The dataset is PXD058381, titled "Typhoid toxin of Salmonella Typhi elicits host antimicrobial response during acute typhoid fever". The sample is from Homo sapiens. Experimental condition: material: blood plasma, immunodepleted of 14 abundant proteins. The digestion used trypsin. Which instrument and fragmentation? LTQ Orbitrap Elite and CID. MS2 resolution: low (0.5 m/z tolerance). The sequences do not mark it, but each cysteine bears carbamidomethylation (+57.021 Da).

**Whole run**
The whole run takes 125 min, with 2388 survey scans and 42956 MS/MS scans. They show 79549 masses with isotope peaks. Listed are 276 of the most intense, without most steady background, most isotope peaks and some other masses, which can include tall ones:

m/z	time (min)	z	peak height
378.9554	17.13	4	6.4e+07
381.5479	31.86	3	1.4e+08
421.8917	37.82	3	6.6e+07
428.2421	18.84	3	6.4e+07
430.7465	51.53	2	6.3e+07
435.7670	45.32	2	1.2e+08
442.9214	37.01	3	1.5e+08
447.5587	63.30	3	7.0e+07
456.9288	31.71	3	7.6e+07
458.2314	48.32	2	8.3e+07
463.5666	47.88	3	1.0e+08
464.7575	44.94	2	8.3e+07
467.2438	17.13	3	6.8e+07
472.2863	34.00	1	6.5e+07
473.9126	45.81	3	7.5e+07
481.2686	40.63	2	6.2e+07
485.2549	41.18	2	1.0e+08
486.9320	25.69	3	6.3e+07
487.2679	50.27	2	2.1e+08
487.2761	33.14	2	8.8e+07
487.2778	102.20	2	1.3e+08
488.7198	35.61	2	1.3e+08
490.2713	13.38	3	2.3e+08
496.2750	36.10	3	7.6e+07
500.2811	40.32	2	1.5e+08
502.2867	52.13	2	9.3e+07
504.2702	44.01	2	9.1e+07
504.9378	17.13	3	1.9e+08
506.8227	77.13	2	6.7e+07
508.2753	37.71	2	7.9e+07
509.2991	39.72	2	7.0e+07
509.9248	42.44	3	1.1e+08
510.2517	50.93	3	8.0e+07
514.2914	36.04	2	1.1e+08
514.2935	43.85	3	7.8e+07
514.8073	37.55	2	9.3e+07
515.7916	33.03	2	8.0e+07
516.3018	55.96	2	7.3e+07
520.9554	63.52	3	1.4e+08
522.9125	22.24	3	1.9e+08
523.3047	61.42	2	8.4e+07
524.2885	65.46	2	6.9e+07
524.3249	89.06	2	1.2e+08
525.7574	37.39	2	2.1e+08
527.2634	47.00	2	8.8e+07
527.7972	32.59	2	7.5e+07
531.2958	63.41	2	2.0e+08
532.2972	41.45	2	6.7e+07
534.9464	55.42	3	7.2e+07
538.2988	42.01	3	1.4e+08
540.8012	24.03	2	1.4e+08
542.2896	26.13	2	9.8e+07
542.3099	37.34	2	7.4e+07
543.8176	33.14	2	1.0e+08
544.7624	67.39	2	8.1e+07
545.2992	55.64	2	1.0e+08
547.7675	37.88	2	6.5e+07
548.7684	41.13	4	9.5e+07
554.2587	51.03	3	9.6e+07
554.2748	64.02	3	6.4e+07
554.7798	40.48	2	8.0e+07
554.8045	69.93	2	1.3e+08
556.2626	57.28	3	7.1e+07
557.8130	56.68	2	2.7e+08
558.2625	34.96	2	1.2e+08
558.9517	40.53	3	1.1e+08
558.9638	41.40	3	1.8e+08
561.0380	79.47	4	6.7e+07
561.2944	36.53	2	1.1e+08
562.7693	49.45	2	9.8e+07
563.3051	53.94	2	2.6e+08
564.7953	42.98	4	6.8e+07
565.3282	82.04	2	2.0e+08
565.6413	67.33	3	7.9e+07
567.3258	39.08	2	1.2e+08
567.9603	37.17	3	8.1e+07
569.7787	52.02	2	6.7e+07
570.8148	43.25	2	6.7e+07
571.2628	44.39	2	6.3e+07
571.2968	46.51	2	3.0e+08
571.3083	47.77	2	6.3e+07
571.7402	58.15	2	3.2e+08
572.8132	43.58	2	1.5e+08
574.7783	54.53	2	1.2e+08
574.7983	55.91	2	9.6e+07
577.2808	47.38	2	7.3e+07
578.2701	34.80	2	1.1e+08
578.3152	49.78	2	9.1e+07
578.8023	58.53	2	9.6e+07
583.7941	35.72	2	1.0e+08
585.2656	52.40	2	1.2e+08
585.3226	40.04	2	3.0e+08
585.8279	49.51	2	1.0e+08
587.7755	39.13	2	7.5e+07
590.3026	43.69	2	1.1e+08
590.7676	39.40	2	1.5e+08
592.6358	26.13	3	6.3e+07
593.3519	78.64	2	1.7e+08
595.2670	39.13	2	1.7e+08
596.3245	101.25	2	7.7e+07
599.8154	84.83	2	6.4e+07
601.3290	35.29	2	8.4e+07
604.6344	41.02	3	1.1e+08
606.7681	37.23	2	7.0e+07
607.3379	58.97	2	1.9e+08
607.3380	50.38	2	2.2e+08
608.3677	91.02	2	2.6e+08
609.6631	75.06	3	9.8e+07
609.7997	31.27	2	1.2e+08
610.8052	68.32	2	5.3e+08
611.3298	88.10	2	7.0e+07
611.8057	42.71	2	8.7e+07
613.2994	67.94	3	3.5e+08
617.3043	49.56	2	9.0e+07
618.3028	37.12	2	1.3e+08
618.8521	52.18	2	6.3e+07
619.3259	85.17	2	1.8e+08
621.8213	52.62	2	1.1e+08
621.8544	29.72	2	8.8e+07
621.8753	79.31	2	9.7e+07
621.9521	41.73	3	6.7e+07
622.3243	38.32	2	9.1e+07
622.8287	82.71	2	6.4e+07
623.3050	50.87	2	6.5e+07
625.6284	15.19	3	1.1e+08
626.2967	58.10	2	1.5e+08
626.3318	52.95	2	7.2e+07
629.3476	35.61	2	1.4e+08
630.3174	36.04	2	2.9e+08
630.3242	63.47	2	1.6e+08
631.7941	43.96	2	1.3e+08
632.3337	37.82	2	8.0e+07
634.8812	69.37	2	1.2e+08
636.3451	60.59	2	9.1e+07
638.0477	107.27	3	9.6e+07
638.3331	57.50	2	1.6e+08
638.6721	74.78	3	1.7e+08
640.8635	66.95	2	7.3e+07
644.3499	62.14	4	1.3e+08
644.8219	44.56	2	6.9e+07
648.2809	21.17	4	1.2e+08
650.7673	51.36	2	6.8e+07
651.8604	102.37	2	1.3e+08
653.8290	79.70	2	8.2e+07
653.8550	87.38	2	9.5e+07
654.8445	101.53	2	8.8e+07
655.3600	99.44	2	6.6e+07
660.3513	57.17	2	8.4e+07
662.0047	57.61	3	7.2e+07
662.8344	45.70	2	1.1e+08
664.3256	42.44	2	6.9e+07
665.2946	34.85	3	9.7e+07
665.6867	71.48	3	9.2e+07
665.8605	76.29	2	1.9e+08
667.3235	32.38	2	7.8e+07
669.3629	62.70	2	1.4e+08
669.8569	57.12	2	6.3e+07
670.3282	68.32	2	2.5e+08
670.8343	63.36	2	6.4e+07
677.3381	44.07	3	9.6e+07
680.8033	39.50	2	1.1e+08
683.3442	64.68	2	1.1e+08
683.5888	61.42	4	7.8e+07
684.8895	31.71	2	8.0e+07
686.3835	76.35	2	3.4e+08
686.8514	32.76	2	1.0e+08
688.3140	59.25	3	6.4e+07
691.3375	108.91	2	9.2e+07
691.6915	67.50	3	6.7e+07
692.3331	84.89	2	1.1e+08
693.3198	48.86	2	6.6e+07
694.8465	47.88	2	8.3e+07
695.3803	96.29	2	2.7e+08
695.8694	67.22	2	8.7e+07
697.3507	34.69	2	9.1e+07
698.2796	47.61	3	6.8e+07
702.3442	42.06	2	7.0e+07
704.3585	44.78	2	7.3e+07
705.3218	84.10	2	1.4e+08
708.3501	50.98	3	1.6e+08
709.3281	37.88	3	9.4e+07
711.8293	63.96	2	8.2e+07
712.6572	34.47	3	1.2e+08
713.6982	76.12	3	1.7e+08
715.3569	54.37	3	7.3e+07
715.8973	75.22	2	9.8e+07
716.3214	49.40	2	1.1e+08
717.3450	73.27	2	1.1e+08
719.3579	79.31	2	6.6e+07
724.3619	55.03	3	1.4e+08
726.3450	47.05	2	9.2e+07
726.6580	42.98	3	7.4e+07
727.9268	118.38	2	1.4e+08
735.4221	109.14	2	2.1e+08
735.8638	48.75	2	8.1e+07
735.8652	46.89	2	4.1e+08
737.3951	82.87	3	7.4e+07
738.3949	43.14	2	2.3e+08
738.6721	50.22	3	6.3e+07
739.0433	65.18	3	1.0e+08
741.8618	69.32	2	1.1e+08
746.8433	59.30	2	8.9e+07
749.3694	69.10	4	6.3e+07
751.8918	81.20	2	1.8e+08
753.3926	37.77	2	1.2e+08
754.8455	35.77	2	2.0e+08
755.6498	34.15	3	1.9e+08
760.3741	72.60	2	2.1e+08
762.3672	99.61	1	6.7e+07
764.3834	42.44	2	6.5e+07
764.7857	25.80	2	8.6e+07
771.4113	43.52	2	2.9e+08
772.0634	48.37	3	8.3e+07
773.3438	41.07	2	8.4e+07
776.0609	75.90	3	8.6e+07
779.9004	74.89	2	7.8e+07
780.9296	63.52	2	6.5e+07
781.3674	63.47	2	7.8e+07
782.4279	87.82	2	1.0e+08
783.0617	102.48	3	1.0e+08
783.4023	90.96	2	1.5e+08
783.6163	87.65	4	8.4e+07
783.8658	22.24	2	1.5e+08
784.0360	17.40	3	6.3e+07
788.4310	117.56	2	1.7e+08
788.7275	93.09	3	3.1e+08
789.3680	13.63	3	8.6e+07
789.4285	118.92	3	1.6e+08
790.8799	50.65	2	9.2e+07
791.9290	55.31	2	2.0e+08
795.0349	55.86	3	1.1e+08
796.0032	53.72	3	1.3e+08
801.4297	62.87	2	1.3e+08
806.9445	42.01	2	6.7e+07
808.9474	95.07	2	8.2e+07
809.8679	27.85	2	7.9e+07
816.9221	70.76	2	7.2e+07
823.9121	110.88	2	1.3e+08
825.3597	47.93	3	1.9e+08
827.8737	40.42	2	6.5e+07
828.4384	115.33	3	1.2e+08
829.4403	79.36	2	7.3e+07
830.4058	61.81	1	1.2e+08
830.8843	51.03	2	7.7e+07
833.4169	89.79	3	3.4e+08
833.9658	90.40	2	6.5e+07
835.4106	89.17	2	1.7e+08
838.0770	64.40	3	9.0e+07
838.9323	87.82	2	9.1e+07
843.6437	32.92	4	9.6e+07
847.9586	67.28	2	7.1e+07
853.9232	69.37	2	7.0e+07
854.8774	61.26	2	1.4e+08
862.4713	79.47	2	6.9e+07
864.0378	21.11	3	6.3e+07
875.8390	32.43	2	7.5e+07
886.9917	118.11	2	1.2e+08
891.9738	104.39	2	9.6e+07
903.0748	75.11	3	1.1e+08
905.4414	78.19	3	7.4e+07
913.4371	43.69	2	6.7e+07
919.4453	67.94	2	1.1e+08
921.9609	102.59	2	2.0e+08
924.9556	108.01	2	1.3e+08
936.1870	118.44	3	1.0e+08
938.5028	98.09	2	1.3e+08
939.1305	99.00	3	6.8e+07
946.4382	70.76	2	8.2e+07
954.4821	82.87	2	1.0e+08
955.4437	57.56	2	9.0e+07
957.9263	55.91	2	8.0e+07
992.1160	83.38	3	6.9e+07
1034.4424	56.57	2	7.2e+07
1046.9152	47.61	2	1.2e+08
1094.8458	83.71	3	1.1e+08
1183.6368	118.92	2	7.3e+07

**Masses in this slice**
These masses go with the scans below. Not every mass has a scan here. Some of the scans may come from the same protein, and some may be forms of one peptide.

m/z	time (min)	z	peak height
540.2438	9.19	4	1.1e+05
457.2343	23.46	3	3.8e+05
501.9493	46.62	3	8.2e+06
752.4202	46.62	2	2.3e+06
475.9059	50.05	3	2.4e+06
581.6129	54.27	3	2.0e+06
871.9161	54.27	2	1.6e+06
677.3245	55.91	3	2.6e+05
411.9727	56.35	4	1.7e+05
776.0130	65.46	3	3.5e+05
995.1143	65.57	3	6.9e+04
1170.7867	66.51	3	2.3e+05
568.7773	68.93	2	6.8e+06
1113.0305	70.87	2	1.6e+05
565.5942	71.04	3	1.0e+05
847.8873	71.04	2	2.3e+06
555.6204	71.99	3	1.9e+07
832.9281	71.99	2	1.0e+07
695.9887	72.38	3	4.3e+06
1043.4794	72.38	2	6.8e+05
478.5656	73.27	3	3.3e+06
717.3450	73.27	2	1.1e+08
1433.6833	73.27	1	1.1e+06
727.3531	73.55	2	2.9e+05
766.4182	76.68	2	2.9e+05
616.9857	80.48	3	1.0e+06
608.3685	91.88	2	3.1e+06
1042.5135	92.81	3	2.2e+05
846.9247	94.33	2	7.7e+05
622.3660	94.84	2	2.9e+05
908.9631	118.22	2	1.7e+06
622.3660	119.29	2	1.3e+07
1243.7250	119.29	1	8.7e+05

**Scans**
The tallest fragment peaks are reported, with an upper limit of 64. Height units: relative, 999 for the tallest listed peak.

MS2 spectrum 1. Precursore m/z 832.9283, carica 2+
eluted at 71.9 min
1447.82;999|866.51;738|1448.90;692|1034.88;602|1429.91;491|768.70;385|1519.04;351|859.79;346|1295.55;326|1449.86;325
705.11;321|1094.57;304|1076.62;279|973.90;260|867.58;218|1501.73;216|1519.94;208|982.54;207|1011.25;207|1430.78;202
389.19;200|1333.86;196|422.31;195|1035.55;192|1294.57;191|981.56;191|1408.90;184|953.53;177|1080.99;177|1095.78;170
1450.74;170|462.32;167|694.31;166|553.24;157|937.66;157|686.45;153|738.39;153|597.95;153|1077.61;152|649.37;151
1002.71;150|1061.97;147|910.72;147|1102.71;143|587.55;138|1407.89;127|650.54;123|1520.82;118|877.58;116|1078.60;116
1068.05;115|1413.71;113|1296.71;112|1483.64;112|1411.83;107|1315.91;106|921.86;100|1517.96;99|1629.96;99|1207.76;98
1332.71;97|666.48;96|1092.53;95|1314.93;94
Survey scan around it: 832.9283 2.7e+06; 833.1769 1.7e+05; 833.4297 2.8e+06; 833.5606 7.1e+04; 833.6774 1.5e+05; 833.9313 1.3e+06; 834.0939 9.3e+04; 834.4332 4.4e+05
Annotation: 462.32 is y4, 866.51 is y7, 981.56 is y8, 1094.57 is y9, 1207.76 is y10, 1407.89 is y12, 768.70 is y13^2+, 1102.71 is b9, 1332.71 is b11, 1447.82 is b12, 1076.62 is y9-H2O, 666.48 is b6-H2O, 937.66 is b8-H2O, 1501.73 is b13-NH3, 867.58 is y7 isotope, 1448.90 is b12 isotope
Sequences that fit: {"EQLSLLDRFTEDAK": 0.99}

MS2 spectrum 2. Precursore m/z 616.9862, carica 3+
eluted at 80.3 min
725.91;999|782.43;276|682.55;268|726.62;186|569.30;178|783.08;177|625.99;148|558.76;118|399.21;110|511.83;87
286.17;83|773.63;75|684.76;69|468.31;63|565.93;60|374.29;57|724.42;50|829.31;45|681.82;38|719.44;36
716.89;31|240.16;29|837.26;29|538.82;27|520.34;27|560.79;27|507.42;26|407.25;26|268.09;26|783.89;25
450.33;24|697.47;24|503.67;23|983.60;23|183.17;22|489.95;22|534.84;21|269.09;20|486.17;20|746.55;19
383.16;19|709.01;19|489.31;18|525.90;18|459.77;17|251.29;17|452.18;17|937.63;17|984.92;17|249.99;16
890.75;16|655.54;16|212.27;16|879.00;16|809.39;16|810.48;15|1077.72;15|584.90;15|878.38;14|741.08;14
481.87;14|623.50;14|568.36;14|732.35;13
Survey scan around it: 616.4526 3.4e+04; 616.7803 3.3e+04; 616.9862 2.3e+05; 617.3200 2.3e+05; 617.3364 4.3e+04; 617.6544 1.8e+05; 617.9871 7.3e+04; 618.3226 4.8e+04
Annotation: 374.29 is y3, 719.44 is y6, 511.83 is y8^2+, 569.30 is y9^2+, 625.99 is y10^2+, 682.55 is y11^2+, 725.91 is y12^2+, 782.43 is y13^2+, 286.17 is b2, 399.21 is b3, 983.60 is b8, 565.93 is b9^2+, 716.89 is y12-H2O^2+, 268.09 is b2-H2O, 468.31 is b4-H2O
Sequences that fit: {"[Formyl]-EQLSLLDRFTEDAKR": 0.85, "another sequence or form": 0.15}

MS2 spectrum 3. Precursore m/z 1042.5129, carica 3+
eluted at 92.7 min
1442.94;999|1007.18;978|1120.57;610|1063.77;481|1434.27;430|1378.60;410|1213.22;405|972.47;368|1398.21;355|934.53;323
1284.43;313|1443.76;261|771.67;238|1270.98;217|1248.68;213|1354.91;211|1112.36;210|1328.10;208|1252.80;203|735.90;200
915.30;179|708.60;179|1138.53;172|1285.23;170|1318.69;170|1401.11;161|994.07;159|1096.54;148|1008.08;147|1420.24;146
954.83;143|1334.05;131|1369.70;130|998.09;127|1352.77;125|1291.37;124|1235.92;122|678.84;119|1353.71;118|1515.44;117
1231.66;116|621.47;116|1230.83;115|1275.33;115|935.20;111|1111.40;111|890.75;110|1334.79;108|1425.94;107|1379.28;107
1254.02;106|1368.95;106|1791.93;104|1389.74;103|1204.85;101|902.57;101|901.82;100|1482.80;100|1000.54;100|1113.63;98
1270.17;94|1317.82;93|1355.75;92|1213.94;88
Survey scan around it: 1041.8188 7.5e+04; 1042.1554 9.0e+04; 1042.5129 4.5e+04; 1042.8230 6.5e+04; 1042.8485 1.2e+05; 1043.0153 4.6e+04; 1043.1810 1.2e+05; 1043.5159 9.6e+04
Annotation: 621.47 is y5, 708.60 is y6, 735.90 is y13^2+, 771.67 is y14^2+, 1007.18 is y18^2+, 1063.77 is y19^2+, 1120.57 is y20^2+, 1213.22 is y21^2+, 1270.17 is y22^2+, 1328.10 is y23^2+, 1378.60 is y24^2+, 1442.94 is y25^2+, 1000.54 is b8, 1113.63 is b9, 1096.54 is b9-NH3, 972.47 is a8
Sequences that fit: {"LQETS[Formyl]NWLLSQQQADGSFQDLSPVIHR": 0.65, "LQET[Formyl]SNWLLSQQQADGSFQDLSPVIHR": 0.15, "[Formyl]-LQETSNWLLSQQQADGSFQDLSPVIHR": 0.10}
Positional isomers that this scan does not fully resolve.

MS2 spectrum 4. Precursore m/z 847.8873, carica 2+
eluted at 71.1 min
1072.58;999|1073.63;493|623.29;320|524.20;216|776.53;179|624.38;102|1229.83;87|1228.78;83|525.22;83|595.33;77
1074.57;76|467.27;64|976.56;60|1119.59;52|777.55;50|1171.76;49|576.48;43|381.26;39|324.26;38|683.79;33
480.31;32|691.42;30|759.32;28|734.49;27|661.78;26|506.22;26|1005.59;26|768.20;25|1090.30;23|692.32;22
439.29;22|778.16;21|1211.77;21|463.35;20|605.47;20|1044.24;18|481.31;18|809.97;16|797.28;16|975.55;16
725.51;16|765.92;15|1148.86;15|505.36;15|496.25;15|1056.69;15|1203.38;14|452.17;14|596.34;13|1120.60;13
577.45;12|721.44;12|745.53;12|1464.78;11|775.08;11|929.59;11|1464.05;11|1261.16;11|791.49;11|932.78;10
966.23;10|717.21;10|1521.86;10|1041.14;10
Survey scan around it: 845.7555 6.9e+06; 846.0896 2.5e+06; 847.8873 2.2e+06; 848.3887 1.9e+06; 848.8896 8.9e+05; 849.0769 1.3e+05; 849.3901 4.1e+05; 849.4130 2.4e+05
Annotation: 576.48 is y6, 691.42 is y7, 1072.58 is y11, 1171.76 is y12, 1228.78 is y13, 776.53 is y15^2+, 467.27 is b3, 524.20 is b4, 623.29 is b5, 1119.59 is b10, 1211.77 is y13-NH3, 506.22 is b4-H2O, 759.32 is b7-H2O, 439.29 is a3, 595.33 is a5, 976.56 is a9, 525.22 is b4 isotope, 577.45 is y6 isotope, 624.38 is b5 isotope, 1073.63 is y11 isotope, 1120.60 is b10 isotope
Sequences that fit: {"[Formyl]-DWHGVPGQVDAAMAGR": 0.85, "another sequence or form": 0.15}

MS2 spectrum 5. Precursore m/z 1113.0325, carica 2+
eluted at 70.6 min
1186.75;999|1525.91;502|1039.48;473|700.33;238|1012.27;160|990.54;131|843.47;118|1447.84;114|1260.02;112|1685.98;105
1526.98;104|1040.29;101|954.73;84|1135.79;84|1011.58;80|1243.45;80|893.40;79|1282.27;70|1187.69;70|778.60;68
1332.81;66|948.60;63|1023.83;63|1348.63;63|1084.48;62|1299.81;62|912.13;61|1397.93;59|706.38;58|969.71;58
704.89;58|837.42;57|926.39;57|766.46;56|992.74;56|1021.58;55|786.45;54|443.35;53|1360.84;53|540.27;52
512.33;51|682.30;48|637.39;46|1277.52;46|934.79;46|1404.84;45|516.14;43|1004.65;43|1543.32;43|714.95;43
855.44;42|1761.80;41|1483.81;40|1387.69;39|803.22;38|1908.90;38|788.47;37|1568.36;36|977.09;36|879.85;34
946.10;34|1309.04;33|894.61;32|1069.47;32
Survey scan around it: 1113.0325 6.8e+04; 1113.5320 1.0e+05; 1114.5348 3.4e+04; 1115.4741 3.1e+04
Annotation: 778.60 is y7, 992.74 is y9, 1186.75 is y11, 1299.81 is y12, 714.95 is y13^2+, 1525.91 is y14, 1685.98 is y15, 843.47 is y15^2+, 912.13 is y16^2+, 1012.27 is y18^2+, 540.27 is b5, 700.33 is b6, 926.39 is b8, 1039.48 is b9, 1332.81 is b12, 1447.84 is b13, 1761.80 is b16, 1908.90 is b17, 682.30 is b6-H2O, 1021.58 is b9-H2O, 512.33 is a5, 1011.58 is a9, 1040.29 is b9 isotope, 1187.69 is y11 isotope, 1526.98 is y14 isotope
Sequences that fit: {"SDAEHCPELPPVDNSIFVAK": 0.99}

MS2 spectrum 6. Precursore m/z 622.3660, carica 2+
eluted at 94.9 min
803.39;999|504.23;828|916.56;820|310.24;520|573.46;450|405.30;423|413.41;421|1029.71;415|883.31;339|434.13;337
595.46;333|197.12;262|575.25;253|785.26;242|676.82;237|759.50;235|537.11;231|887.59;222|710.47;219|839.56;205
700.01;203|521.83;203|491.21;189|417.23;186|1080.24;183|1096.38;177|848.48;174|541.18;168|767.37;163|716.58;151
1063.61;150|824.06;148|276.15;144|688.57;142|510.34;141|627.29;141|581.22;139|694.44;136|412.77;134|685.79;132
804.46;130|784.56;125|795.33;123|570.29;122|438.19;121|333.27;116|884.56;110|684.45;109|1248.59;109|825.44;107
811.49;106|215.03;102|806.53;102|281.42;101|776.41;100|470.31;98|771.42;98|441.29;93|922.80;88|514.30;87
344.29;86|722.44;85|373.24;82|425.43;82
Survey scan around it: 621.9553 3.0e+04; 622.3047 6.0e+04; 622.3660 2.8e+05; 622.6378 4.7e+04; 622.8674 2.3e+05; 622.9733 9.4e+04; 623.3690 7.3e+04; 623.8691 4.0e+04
Annotation: 276.15 is y2, 405.30 is y3, 504.23 is y4, 688.57 is y6, 803.39 is y7, 916.56 is y8, 1029.71 is y9, 215.03 is b2, 441.29 is b4, 627.29 is b6, 839.56 is b8, 197.12 is b2-H2O, 310.24 is b3-H2O, 722.44 is b7-H2O, 413.41 is a4, 804.46 is y7 isotope
Sequences that fit: {"ITLLS[Formyl]ALVETR": 0.75, "another sequence or form": 0.25}

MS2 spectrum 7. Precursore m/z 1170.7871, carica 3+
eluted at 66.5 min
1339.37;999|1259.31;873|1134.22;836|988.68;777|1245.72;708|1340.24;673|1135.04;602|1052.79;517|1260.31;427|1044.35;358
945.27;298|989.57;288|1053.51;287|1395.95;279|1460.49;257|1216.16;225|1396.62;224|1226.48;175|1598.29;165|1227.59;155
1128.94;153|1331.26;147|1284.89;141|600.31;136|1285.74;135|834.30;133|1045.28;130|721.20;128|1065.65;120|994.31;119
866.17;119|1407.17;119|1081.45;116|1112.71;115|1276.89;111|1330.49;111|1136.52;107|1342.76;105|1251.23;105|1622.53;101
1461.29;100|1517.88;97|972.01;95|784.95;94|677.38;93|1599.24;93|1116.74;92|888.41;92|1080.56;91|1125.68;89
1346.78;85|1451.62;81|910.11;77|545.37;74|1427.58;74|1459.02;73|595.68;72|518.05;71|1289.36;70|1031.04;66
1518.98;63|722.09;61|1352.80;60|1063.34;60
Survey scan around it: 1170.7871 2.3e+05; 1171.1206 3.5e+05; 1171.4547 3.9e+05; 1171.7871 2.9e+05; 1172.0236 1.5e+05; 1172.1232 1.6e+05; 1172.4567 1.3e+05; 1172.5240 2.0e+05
Annotation: 600.31 is y5, 888.41 is y7, 595.68 is y10^2+, 1352.80 is y11, 784.95 is y13^2+, 945.27 is y15^2+, 988.68 is y16^2+, 1052.79 is y17^2+, 1134.22 is y18^2+, 1259.31 is y20^2+, 1339.37 is y21^2+, 1395.95 is y22^2+, 1460.49 is y23^2+, 1517.88 is y24^2+, 1065.65 is y25^3+, 721.20 is b5, 834.30 is b6, 994.31 is b7, 1081.45 is b8, 1622.53 is b12, 972.01 is b14^2+, 1063.34 is b8-H2O, 1226.48 is b9-H2O, 722.09 is b5 isotope, 1227.59 is b9-H2O isotope
Sequences that fit: {"[Formyl]-CQCDELCSYYQSCCTDYTAECKPQVTR": 0.80, "another sequence or form": 0.20}

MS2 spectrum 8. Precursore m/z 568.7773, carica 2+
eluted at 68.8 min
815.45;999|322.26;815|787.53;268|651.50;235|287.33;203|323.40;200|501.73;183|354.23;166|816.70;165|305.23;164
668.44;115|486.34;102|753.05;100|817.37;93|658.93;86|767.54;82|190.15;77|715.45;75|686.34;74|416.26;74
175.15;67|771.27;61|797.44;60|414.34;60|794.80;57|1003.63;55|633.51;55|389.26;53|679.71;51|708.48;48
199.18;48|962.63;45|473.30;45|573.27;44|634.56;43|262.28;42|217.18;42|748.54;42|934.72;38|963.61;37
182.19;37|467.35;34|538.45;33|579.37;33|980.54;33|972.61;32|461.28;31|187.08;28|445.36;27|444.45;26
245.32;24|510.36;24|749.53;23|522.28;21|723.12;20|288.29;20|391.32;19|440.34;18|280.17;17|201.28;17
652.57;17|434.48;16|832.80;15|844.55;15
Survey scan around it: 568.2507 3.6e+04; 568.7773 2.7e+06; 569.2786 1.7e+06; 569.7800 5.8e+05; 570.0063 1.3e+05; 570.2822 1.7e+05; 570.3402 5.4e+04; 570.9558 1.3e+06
Annotation: 175.15 is y1, 322.26 is y2, 651.50 is y5, 486.34 is b3, 573.27 is b4, 287.33 is b4^2+, 686.34 is b5, 815.45 is b6, 962.63 is b7, 305.23 is y2-NH3, 354.23 is b2-NH3, 668.44 is b5-H2O, 797.44 is b6-H2O, 187.08 is a1, 787.53 is a6, 652.57 is y5 isotope
Sequences that fit: {"[Formyl]-WRDSLEFR": 0.90}

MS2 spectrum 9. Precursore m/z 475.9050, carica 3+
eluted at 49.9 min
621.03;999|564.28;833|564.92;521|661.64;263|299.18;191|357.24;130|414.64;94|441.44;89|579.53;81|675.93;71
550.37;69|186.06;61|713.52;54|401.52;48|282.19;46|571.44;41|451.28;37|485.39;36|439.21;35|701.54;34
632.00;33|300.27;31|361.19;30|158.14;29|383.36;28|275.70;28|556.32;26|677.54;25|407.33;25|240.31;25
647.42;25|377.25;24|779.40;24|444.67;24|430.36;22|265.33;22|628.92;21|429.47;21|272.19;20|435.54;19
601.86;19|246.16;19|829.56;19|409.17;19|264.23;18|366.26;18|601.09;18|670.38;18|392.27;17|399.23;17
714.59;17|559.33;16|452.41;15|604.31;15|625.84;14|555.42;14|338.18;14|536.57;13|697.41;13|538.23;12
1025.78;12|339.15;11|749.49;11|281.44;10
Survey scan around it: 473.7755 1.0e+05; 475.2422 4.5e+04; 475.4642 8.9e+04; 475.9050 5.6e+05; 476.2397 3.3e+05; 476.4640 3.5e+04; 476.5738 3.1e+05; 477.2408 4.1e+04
Annotation: 383.36 is y3, 564.28 is y9^2+, 621.03 is y10^2+, 299.18 is b3, 485.39 is b4, 647.42 is y11-H2O^2+, 282.19 is b3-NH3, 357.24 is y6^2+ or b6^2+, 414.64 is y10^3+ or y7^2+
Sequences that fit: {"NAIWIDCGIHAR": 0.99}

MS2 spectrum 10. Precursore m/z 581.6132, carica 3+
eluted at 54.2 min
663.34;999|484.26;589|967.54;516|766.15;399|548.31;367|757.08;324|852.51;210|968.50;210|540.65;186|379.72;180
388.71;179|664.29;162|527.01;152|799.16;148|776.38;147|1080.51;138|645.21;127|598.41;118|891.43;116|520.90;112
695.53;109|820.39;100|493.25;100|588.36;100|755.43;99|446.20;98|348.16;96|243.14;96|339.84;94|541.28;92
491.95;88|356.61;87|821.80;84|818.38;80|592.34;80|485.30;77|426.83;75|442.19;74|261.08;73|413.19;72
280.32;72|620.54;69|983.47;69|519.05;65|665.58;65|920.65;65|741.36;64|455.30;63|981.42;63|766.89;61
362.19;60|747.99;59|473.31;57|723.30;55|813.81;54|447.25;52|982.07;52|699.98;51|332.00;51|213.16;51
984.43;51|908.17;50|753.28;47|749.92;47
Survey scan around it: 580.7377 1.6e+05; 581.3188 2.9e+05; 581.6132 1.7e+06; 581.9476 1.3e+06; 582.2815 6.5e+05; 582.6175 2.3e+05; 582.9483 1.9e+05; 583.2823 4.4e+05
Annotation: 548.31 is y5, 663.34 is y6, 776.38 is y7, 388.71 is y7^2+, 891.43 is y8, 446.20 is y8^2+, 766.15 is y13^2+, 213.16 is b2, 592.34 is b5, 723.30 is b6, 362.19 is b6^2+, 852.51 is b7, 426.83 is b7^2+, 967.54 is b8, 484.26 is b8^2+, 1080.51 is b9, 540.65 is b9^2+, 598.41 is b10^2+, 741.36 is b13^2+, 799.16 is b14^2+, 379.72 is y7-H2O^2+, 757.08 is y13-H2O^2+, 664.29 is y6 isotope, 968.50 is b8 isotope
Sequences that fit: {"VIEHIMEDLDTNADK": 0.99}

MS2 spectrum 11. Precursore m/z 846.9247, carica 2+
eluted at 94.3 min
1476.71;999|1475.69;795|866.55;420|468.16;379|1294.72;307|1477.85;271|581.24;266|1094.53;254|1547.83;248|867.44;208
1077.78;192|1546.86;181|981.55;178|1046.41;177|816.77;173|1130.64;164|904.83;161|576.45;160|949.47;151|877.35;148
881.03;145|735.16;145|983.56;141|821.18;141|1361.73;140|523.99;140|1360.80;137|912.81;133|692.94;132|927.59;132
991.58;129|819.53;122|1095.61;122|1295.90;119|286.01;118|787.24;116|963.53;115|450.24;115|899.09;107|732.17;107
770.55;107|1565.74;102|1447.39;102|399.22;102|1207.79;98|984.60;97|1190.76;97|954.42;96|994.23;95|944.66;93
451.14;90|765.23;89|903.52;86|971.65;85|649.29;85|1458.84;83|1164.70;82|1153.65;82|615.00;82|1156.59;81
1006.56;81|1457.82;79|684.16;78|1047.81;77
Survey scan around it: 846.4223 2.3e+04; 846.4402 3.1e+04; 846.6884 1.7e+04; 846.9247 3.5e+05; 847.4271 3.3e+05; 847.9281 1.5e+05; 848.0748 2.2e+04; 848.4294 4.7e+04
Compared with scan 1, this peptide measures about 27.99 Da heavier. Recurring here: scan 1's y7, y8, y9 and y10. Moved by the same mass: that scan's b9 to 1130.64, b11 to 1360.80, b12 to 1475.69.
Annotation: 866.55 is y7, 981.55 is y8, 1094.53 is y9, 1207.79 is y10, 1294.72 is y11, 286.01 is b2, 399.22 is b3, 983.56 is b8, 1130.64 is b9, 1360.80 is b11, 1475.69 is b12, 1546.86 is b13, 963.53 is y8-H2O, 468.16 is b4-H2O, 581.24 is b5-H2O, 1457.82 is b12-H2O, 1458.84 is b12-NH3, 684.16 is a6, 867.44 is y7 isotope, 984.60 is b8 isotope, 1095.61 is y9 isotope, 1295.90 is y11 isotope, 1361.73 is b11 isotope
Sequences that fit: {"[Formyl]-EQLSLLDRFTEDAK": 0.90}

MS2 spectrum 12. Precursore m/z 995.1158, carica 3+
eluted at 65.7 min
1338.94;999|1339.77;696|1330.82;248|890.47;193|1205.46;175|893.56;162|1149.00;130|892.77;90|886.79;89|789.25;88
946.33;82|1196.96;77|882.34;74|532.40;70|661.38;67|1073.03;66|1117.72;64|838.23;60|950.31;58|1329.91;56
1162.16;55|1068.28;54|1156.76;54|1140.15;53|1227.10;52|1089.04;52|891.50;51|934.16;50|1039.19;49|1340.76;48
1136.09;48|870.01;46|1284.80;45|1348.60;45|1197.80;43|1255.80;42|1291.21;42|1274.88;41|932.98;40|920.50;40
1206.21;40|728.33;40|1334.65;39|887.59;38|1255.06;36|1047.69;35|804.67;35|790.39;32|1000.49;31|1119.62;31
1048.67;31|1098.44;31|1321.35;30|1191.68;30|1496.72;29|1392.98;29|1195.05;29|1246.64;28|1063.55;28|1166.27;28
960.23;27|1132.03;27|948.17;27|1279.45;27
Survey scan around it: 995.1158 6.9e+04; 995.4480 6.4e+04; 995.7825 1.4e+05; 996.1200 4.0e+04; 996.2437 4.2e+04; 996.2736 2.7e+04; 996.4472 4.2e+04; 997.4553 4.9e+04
Annotation: 532.40 is y4, 661.38 is y5, 789.25 is y6, 890.47 is y7, 1117.72 is y9, 1246.64 is y10, 1149.00 is y19^2+, 1205.46 is y20^2+, 1338.94 is y23^2+, 892.77 is y23^3+, 946.33 is y24^3+, 934.16 is b16^2+, 1047.69 is b18^2+, 1162.16 is b20^2+, 790.39 is y6 isotope, 891.50 is y7 isotope
Sequences that fit: {"FCPAVLCHPNSPLDEENLTQENQDR": 0.99}

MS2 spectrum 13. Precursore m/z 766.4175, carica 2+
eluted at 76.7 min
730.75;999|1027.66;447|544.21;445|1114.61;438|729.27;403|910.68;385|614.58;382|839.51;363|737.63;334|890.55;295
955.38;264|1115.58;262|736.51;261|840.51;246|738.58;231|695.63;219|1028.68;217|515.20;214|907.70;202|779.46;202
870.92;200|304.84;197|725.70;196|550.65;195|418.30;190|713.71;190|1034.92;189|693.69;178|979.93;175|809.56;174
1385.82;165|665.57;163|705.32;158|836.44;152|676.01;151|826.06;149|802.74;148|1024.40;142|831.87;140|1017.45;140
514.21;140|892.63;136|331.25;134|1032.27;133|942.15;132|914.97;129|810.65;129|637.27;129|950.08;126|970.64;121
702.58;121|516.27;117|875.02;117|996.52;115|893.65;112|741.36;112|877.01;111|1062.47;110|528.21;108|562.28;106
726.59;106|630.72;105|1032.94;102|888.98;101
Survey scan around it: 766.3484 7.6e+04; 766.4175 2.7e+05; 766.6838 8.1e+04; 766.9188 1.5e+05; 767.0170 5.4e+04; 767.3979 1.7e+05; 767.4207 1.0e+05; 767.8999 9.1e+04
Annotation: 331.25 is y3, 515.20 is y5, 839.51 is y8, 970.64 is y9, 1027.66 is y10, 1114.61 is y11, 614.58 is y12^2+, 562.28 is b5, 1017.45 is b9, 1385.82 is b13, 544.21 is b5-H2O, 418.30 is y4 or b3, 840.51 is y8 isotope, 1028.68 is y10 isotope, 1115.58 is y11 isotope
Sequences that fit: {"[Formyl]-IYISGMAPRPSLAK": 0.85, "another sequence or form": 0.15}

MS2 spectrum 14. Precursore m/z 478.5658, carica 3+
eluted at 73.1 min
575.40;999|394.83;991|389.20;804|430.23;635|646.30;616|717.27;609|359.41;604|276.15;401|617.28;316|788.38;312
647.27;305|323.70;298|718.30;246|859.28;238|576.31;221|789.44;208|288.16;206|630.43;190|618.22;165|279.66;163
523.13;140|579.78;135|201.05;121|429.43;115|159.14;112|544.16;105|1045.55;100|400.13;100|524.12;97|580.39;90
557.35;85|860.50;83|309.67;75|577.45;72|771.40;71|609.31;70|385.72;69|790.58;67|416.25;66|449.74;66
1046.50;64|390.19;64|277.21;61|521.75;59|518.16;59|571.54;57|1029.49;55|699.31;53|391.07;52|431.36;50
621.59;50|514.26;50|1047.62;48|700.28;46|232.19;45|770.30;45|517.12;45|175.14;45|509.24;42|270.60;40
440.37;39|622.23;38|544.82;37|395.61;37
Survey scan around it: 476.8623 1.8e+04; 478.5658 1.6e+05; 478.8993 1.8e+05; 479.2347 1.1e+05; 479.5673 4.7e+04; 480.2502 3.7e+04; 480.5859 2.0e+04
Annotation: 175.14 is y1, 276.15 is y2, 389.20 is y3, 575.40 is y4, 288.16 is y4^2+, 646.30 is y5, 788.38 is y7, 617.28 is y11^2+, 201.05 is b2, 518.16 is b5, 717.27 is b7, 859.28 is b9, 430.23 is b9^2+, 1045.55 is b10, 523.13 is b10^2+, 579.78 is b11^2+, 630.43 is b12^2+, 557.35 is y4-H2O, 449.74 is y8-H2O^2+, 514.26 is b10-H2O^2+, 323.70 is b6^2+ or y5^2+, 359.41 is y6^2+ or b7^2+, 394.83 is y7^2+ or b8^2+, 159.14 is imm W, 390.19 is y3 isotope, 576.31 is y4 isotope, 647.27 is y5 isotope, 718.30 is b7 isotope, 1046.50 is b10 isotope
Sequences that fit: {"AEMADQAAAWLTR": 0.99}

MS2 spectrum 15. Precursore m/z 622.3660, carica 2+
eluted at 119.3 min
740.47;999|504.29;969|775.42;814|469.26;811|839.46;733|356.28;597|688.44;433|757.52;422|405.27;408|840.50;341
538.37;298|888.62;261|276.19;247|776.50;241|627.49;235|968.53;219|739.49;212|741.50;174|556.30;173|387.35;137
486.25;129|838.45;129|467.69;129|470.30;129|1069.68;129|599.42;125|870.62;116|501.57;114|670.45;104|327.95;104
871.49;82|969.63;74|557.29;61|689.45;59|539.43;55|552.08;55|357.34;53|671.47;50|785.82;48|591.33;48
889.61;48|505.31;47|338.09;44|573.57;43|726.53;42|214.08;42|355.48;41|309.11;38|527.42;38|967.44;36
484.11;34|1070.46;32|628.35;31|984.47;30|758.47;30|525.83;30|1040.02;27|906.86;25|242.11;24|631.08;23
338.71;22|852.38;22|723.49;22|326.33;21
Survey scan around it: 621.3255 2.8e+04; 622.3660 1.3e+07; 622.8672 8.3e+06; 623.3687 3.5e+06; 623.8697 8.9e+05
Annotation: 276.19 is y2, 405.27 is y3, 504.29 is y4, 688.44 is y6, 775.42 is y7, 888.62 is y8, 501.57 is y9^2+, 356.28 is b3, 469.26 is b4, 556.30 is b5, 627.49 is b6, 740.47 is b7, 839.46 is b8, 968.53 is b9, 1069.68 is b10, 486.25 is y4-H2O, 670.45 is y6-H2O, 538.37 is b5-H2O, 599.42 is a6 or y5-H2O, 357.34 is b3 isotope, 470.30 is b4 isotope, 505.31 is y4 isotope, 539.43 is b5-H2O isotope, 557.29 is b5 isotope, 628.35 is b6 isotope, 689.45 is y6 isotope, 741.50 is b7 isotope, 776.50 is y7 isotope, 840.50 is b8 isotope, 889.61 is y8 isotope, 969.63 is b9 isotope
Sequences that fit: {"[Formyl]-ITLLSALVETR": 0.90}

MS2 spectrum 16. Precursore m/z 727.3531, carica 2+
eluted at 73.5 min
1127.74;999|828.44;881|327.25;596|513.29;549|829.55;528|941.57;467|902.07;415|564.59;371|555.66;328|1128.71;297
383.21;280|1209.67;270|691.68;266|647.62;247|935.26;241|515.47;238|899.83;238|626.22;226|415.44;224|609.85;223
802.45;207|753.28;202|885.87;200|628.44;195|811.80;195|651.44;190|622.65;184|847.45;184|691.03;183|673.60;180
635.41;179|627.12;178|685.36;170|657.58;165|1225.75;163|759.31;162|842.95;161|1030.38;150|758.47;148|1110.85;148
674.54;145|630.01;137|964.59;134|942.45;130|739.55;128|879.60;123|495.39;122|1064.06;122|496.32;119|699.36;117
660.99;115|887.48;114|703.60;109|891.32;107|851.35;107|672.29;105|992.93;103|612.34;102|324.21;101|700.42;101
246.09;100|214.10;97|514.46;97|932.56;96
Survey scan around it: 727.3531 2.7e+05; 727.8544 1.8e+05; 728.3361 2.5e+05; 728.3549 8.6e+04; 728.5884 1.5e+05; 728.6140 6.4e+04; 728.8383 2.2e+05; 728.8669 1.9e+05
Against scan 9, the neutral mass is about 28.00 Da heavier. Shared peaks include scan 9's y3 and y9^2+. Moved by the same mass: scan 9's b3 to 327.25, b4 to 513.29.
Annotation: 246.09 is y2, 383.21 is y3, 828.44 is y7, 941.57 is y8, 1127.74 is y9, 564.59 is y9^2+, 214.10 is b2, 327.25 is b3, 513.29 is b4, 626.22 is b5, 495.39 is b4-H2O, 514.46 is b4 isotope, 829.55 is y7 isotope, 942.45 is y8 isotope, 1128.71 is y9 isotope
Sequences that fit: {"[Formyl]-NAIWIDCGIHAR": 0.85, "another sequence or form": 0.15}

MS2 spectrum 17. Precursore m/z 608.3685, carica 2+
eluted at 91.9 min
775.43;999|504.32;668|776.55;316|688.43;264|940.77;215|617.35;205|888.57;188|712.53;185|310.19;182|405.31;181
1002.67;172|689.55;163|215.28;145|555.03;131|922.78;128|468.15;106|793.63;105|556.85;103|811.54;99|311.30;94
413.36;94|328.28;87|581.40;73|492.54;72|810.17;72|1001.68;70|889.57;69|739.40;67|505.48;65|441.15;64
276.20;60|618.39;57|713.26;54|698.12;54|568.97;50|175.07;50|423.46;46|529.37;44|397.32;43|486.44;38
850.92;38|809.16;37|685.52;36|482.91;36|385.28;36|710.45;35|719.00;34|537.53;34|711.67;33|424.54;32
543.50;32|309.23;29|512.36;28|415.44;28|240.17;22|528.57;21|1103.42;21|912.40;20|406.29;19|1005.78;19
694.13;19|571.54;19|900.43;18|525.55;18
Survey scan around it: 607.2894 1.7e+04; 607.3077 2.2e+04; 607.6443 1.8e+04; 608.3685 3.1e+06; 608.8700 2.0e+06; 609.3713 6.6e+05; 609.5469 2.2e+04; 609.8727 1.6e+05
Against scan 15, this peptide measures about 27.99 Da lighter. Recurring here: scan 15's y2, y3, y4, y6, y7 and y8. Moved by the same mass: that scan's b3 to 328.28, b7 to 712.53, b8 to 811.54.
Annotation: 175.07 is y1, 276.20 is y2, 405.31 is y3, 504.32 is y4, 617.35 is y5, 309.23 is y5^2+, 688.43 is y6, 775.43 is y7, 888.57 is y8, 1001.68 is y9, 215.28 is b2, 328.28 is b3, 712.53 is b7, 811.54 is b8, 310.19 is b3-H2O, 423.46 is b4-H2O, 581.40 is b6-H2O, 793.63 is b8-H2O, 413.36 is a4, 406.29 is y3 isotope, 505.48 is y4 isotope, 618.39 is y5 isotope, 776.55 is y7 isotope, 889.57 is y8 isotope
Sequences that fit: {"ITLLSALVETR": 0.99}

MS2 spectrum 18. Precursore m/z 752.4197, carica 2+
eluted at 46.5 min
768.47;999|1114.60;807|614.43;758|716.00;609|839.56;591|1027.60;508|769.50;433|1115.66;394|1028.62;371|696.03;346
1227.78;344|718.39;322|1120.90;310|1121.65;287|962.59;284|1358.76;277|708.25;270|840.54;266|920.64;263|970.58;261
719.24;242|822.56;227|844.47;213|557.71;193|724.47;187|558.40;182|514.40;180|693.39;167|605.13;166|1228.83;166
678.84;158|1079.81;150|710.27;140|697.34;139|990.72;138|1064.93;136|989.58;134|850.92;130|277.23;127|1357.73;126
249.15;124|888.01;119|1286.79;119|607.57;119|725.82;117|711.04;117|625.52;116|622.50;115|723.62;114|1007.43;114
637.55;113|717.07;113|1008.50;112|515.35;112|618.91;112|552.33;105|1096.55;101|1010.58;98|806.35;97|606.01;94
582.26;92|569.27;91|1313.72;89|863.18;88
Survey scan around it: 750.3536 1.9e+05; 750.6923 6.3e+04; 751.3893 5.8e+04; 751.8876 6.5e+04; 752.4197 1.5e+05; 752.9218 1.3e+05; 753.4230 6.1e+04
Relative to scan 13, the neutral mass is about 28.00 Da lighter. The peaks in common include that scan's y5, y8, y9, y10, y11 and y12^2+. Shifted by that mass: scan 13's b9 to 989.58, b13 to 1357.73.
Annotation: 515.35 is y5, 768.47 is y7, 839.56 is y8, 970.58 is y9, 1027.60 is y10, 514.40 is y10^2+, 1114.60 is y11, 1227.78 is y12, 614.43 is y12^2+, 696.03 is y13^2+, 277.23 is b2, 989.58 is b9, 1286.79 is b12, 1357.73 is b13, 1010.58 is y10-NH3, 718.39 is b7-H2O, 249.15 is a2, 769.50 is y7 isotope, 840.54 is y8 isotope, 1028.62 is y10 isotope, 1115.66 is y11 isotope, 1228.83 is y12 isotope
Sequences that fit: {"IYISGMAPRPSLAK": 0.99}

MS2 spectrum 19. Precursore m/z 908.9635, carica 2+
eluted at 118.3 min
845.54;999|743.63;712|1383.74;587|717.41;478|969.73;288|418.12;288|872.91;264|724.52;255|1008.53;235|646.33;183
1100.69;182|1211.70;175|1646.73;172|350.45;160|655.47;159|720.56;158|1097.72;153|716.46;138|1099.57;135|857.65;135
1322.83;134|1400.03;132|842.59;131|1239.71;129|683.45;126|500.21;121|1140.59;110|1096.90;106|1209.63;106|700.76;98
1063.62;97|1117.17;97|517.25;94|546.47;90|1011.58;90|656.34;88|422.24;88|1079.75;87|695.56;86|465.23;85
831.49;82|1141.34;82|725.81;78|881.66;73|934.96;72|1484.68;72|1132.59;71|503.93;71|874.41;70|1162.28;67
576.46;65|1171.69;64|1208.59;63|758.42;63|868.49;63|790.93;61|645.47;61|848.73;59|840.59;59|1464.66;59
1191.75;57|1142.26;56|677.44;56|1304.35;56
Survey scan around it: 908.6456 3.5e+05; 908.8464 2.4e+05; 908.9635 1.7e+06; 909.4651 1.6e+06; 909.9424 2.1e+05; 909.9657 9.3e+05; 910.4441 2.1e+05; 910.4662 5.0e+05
Annotation: 743.63 is y6, 969.73 is y8, 1100.69 is y9, 1400.03 is y12, 700.76 is y12^2+, 418.12 is b3, 517.25 is b4, 646.33 is b5, 717.41 is b6, 1383.74 is b12-H2O
Sequences that fit: {"[Formyl]-MEEVEAMLLPETLKR": 0.90}

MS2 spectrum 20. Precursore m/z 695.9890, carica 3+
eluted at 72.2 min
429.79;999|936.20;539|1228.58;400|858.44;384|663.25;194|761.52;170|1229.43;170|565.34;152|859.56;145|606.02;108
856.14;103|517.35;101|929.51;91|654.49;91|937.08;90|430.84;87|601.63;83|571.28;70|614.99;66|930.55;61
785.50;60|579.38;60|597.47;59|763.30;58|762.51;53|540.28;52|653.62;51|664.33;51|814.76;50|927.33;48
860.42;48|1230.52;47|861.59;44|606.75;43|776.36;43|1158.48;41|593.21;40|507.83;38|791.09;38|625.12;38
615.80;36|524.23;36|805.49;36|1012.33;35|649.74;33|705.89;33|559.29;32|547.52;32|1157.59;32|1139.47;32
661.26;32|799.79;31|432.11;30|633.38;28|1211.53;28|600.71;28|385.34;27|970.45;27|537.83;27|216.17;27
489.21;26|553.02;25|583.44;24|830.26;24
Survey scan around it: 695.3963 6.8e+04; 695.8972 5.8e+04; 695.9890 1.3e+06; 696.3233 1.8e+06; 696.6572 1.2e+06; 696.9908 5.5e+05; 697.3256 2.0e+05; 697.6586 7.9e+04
Annotation: 517.35 is y4, 761.52 is y6, 858.44 is y7, 429.79 is y7^2+, 929.51 is y8, 856.14 is y14^2+, 936.20 is y15^2+, 216.17 is b2, 489.21 is b4, 1157.59 is b9, 579.38 is b9^2+, 1228.58 is b10, 614.99 is b10^2+, 663.25 is b11^2+, 785.50 is b13^2+, 970.45 is b16^2+, 1211.53 is b10-NH3, 606.02 is b10-H2O^2+, 654.49 is b11-H2O^2+, 565.34 is y14-H2O^3+ or y14-NH3^3+, 762.51 is y6 isotope, 859.56 is y7 isotope, 930.55 is y8 isotope, 1229.43 is b10 isotope
Sequences that fit: {"SQCLEDHTWAPPFPICK": 0.99}

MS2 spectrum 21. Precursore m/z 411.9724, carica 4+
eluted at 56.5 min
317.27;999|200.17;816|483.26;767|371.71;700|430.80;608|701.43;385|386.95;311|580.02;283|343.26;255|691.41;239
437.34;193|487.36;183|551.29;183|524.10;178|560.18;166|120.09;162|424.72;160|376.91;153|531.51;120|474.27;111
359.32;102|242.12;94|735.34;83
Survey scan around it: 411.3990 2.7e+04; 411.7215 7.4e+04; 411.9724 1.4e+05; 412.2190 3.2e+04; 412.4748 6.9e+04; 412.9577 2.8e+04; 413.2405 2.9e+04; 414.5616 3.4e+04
Annotation: 701.43 is b6, 386.95 is y7^2+ or b7^2+, 437.34 is y8^2+ or b8^2+, 487.36 is y4 or b4, 580.02 is b11^2+ or y11^2+
Sequences that fit: {"RNESLTATDGLRGVR": 0.75, "another sequence or form": 0.25}

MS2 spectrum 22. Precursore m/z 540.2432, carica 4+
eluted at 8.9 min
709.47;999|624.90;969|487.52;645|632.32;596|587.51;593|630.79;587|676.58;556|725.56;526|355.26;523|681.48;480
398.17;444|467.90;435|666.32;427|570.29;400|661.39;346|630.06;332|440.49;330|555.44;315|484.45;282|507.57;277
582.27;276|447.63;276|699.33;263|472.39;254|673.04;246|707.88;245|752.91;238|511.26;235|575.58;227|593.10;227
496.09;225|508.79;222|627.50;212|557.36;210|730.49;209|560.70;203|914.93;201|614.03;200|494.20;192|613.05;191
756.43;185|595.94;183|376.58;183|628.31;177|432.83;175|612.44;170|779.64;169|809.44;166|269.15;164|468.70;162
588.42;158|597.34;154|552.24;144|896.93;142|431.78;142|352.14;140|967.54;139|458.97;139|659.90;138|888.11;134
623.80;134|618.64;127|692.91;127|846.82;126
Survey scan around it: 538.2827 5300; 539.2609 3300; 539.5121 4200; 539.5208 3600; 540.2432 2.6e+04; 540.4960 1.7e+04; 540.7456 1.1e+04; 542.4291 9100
Annotation: 555.44 is y6, 612.44 is y7, 709.47 is y8, 624.90 is y12^2+, 730.49 is y15^2+, 630.79 is y19^3+, 676.58 is y20^3+, 269.15 is b2, 398.17 is b3, 570.29 is b5, 699.33 is b6, 756.43 is b7, 593.10 is b11^2+, 661.39 is b12^2+, 725.56 is b13^2+, 552.24 is b5-H2O, 487.52 is y15^3+ or y10^2+
Sequences that fit: {"MHEGDEGPGHHHKPGLGEGT[Dehydrated]P": 0.50, "MHEGDEGPGHHHKPGLGE[Dehydrated]GTP": 0.35, "another sequence or form": 0.15}
Positional isomers that this scan does not fully resolve.

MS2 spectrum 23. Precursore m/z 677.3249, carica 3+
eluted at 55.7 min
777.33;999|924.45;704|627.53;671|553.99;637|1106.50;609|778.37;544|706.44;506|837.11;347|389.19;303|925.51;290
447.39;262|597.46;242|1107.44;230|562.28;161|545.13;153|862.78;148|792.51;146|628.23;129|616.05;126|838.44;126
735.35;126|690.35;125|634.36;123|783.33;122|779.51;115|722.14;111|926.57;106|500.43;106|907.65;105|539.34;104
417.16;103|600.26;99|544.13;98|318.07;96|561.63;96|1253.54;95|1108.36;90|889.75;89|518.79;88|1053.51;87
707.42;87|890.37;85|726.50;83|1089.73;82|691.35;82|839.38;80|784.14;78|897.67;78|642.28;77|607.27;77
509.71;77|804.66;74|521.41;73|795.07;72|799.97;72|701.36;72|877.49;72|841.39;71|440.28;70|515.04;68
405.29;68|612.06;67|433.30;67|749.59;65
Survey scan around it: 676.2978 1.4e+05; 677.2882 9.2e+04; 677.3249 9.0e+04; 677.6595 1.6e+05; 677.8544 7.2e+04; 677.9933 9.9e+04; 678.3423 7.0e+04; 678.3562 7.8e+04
Annotation: 447.39 is y5, 562.28 is y6, 690.35 is y7, 1106.50 is y11, 553.99 is y11^2+, 1253.54 is y12, 627.53 is y12^2+, 433.30 is b3, 706.44 is b6, 777.33 is b7, 389.19 is b7^2+, 924.45 is b8, 597.46 is b11^2+, 792.51 is b14^2+, 783.33 is b14-H2O^2+, 405.29 is a3, 707.42 is b6 isotope, 778.37 is b7 isotope, 925.51 is b8 isotope, 1107.44 is y11 isotope
Sequences that fit: {"RLYGSEAFATD[Dehydrated]FQDSAAAK": 0.50, "RLYGSEAFAT[Dehydrated]DFQDSAAAK": 0.35, "another sequence or form": 0.15}
Positional isomers that this scan does not fully resolve.

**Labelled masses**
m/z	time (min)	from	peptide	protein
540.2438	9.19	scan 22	MHEGDEGPGHHHKPGLGEGT[Dehydrated]P (site uncertain)	S100A9
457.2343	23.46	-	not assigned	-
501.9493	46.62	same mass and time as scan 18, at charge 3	IYISGMAPRPSLAK	VTN
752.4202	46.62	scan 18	IYISGMAPRPSLAK	VTN
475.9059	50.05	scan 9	NAIWIDCGIHAR	CPB2
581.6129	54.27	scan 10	VIEHIMEDLDTNADK	S100A9
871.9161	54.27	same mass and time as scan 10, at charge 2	VIEHIMEDLDTNADK	S100A9
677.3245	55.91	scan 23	RLYGSEAFATD[Dehydrated]FQDSAAAK (site uncertain)	SERPINA3
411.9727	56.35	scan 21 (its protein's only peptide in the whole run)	RNESLTATDGLRGVR (uncertain)	SH3PXD2A, if the peptide is right (rests on one peptide)
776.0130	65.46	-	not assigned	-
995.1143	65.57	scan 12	FCPAVLCHPNSPLDEENLTQENQDR	SERPINA3
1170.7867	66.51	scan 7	[Formyl]-CQCDELCSYYQSCCTDYTAECKPQVTR (uncertain)	VTN, if the peptide is right
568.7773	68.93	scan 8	[Formyl]-WRDSLEFR	SERPINA3
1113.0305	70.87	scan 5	SDAEHCPELPPVDNSIFVAK	C4BPB
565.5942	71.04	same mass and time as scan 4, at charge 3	[Formyl]-DWHGVPGQVDAAMAGR	VTN
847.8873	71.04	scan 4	[Formyl]-DWHGVPGQVDAAMAGR	VTN
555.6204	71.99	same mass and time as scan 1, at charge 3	EQLSLLDRFTEDAK	SERPINA3
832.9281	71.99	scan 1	EQLSLLDRFTEDAK	SERPINA3
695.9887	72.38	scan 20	SQCLEDHTWAPPFPICK	C4BPB
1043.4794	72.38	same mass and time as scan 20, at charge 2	SQCLEDHTWAPPFPICK	C4BPB
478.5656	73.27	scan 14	AEMADQAAAWLTR	C4B
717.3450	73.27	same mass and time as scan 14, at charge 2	AEMADQAAAWLTR	C4B
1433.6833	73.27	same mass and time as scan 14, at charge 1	AEMADQAAAWLTR	C4B
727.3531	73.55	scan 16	[Formyl]-NAIWIDCGIHAR	CPB2
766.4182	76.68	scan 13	[Formyl]-IYISGMAPRPSLAK	VTN
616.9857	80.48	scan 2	[Formyl]-EQLSLLDRFTEDAKR	SERPINA3
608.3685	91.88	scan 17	ITLLSALVETR	SERPINA3
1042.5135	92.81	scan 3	LQETS[Formyl]NWLLSQQQADGSFQDLSPVIHR (site uncertain)	C4B
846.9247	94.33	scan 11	[Formyl]-EQLSLLDRFTEDAK	SERPINA3
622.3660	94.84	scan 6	ITLLS[Formyl]ALVETR (uncertain)	SERPINA3, if the peptide is right
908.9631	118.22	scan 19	[Formyl]-MEEVEAMLLPETLKR	SERPINA3
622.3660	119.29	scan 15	[Formyl]-ITLLSALVETR	SERPINA3
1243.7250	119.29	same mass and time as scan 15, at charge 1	[Formyl]-ITLLSALVETR	SERPINA3

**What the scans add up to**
- Scans 1, 2, 8, 11, 12, 15, 17, 19 and 23: 7 peptides of Alpha-1-antichymotrypsin (SERPINA3, P01011). These scans cover residues 17-41, 145-177, 284-306 and 380-390 of its 423 residues. Scan 6 may belong here too.
- Scans 3 and 14: 2 peptides of Complement C4-B (C4B, P0C0L5). These scans cover residues 1100-1126 and 1279-1291 of its 1744 residues.
- Scans 4, 13 and 18: 2 peptides of Vitronectin (VTN, P04004). These scans cover residues 338-367 of its 478 residues. Scan 7 may belong here too.
- Scans 5 and 20: 2 peptides of C4b-binding protein beta chain (C4BPB, P20851). These scans cover residues 18-37 and 119-135 of its 252 residues.
- Scans 10 and 22: 2 peptides of Protein S100-A9 (S100A9, P06702). These scans cover residues 58-72 and 94-114 of its 114 residues.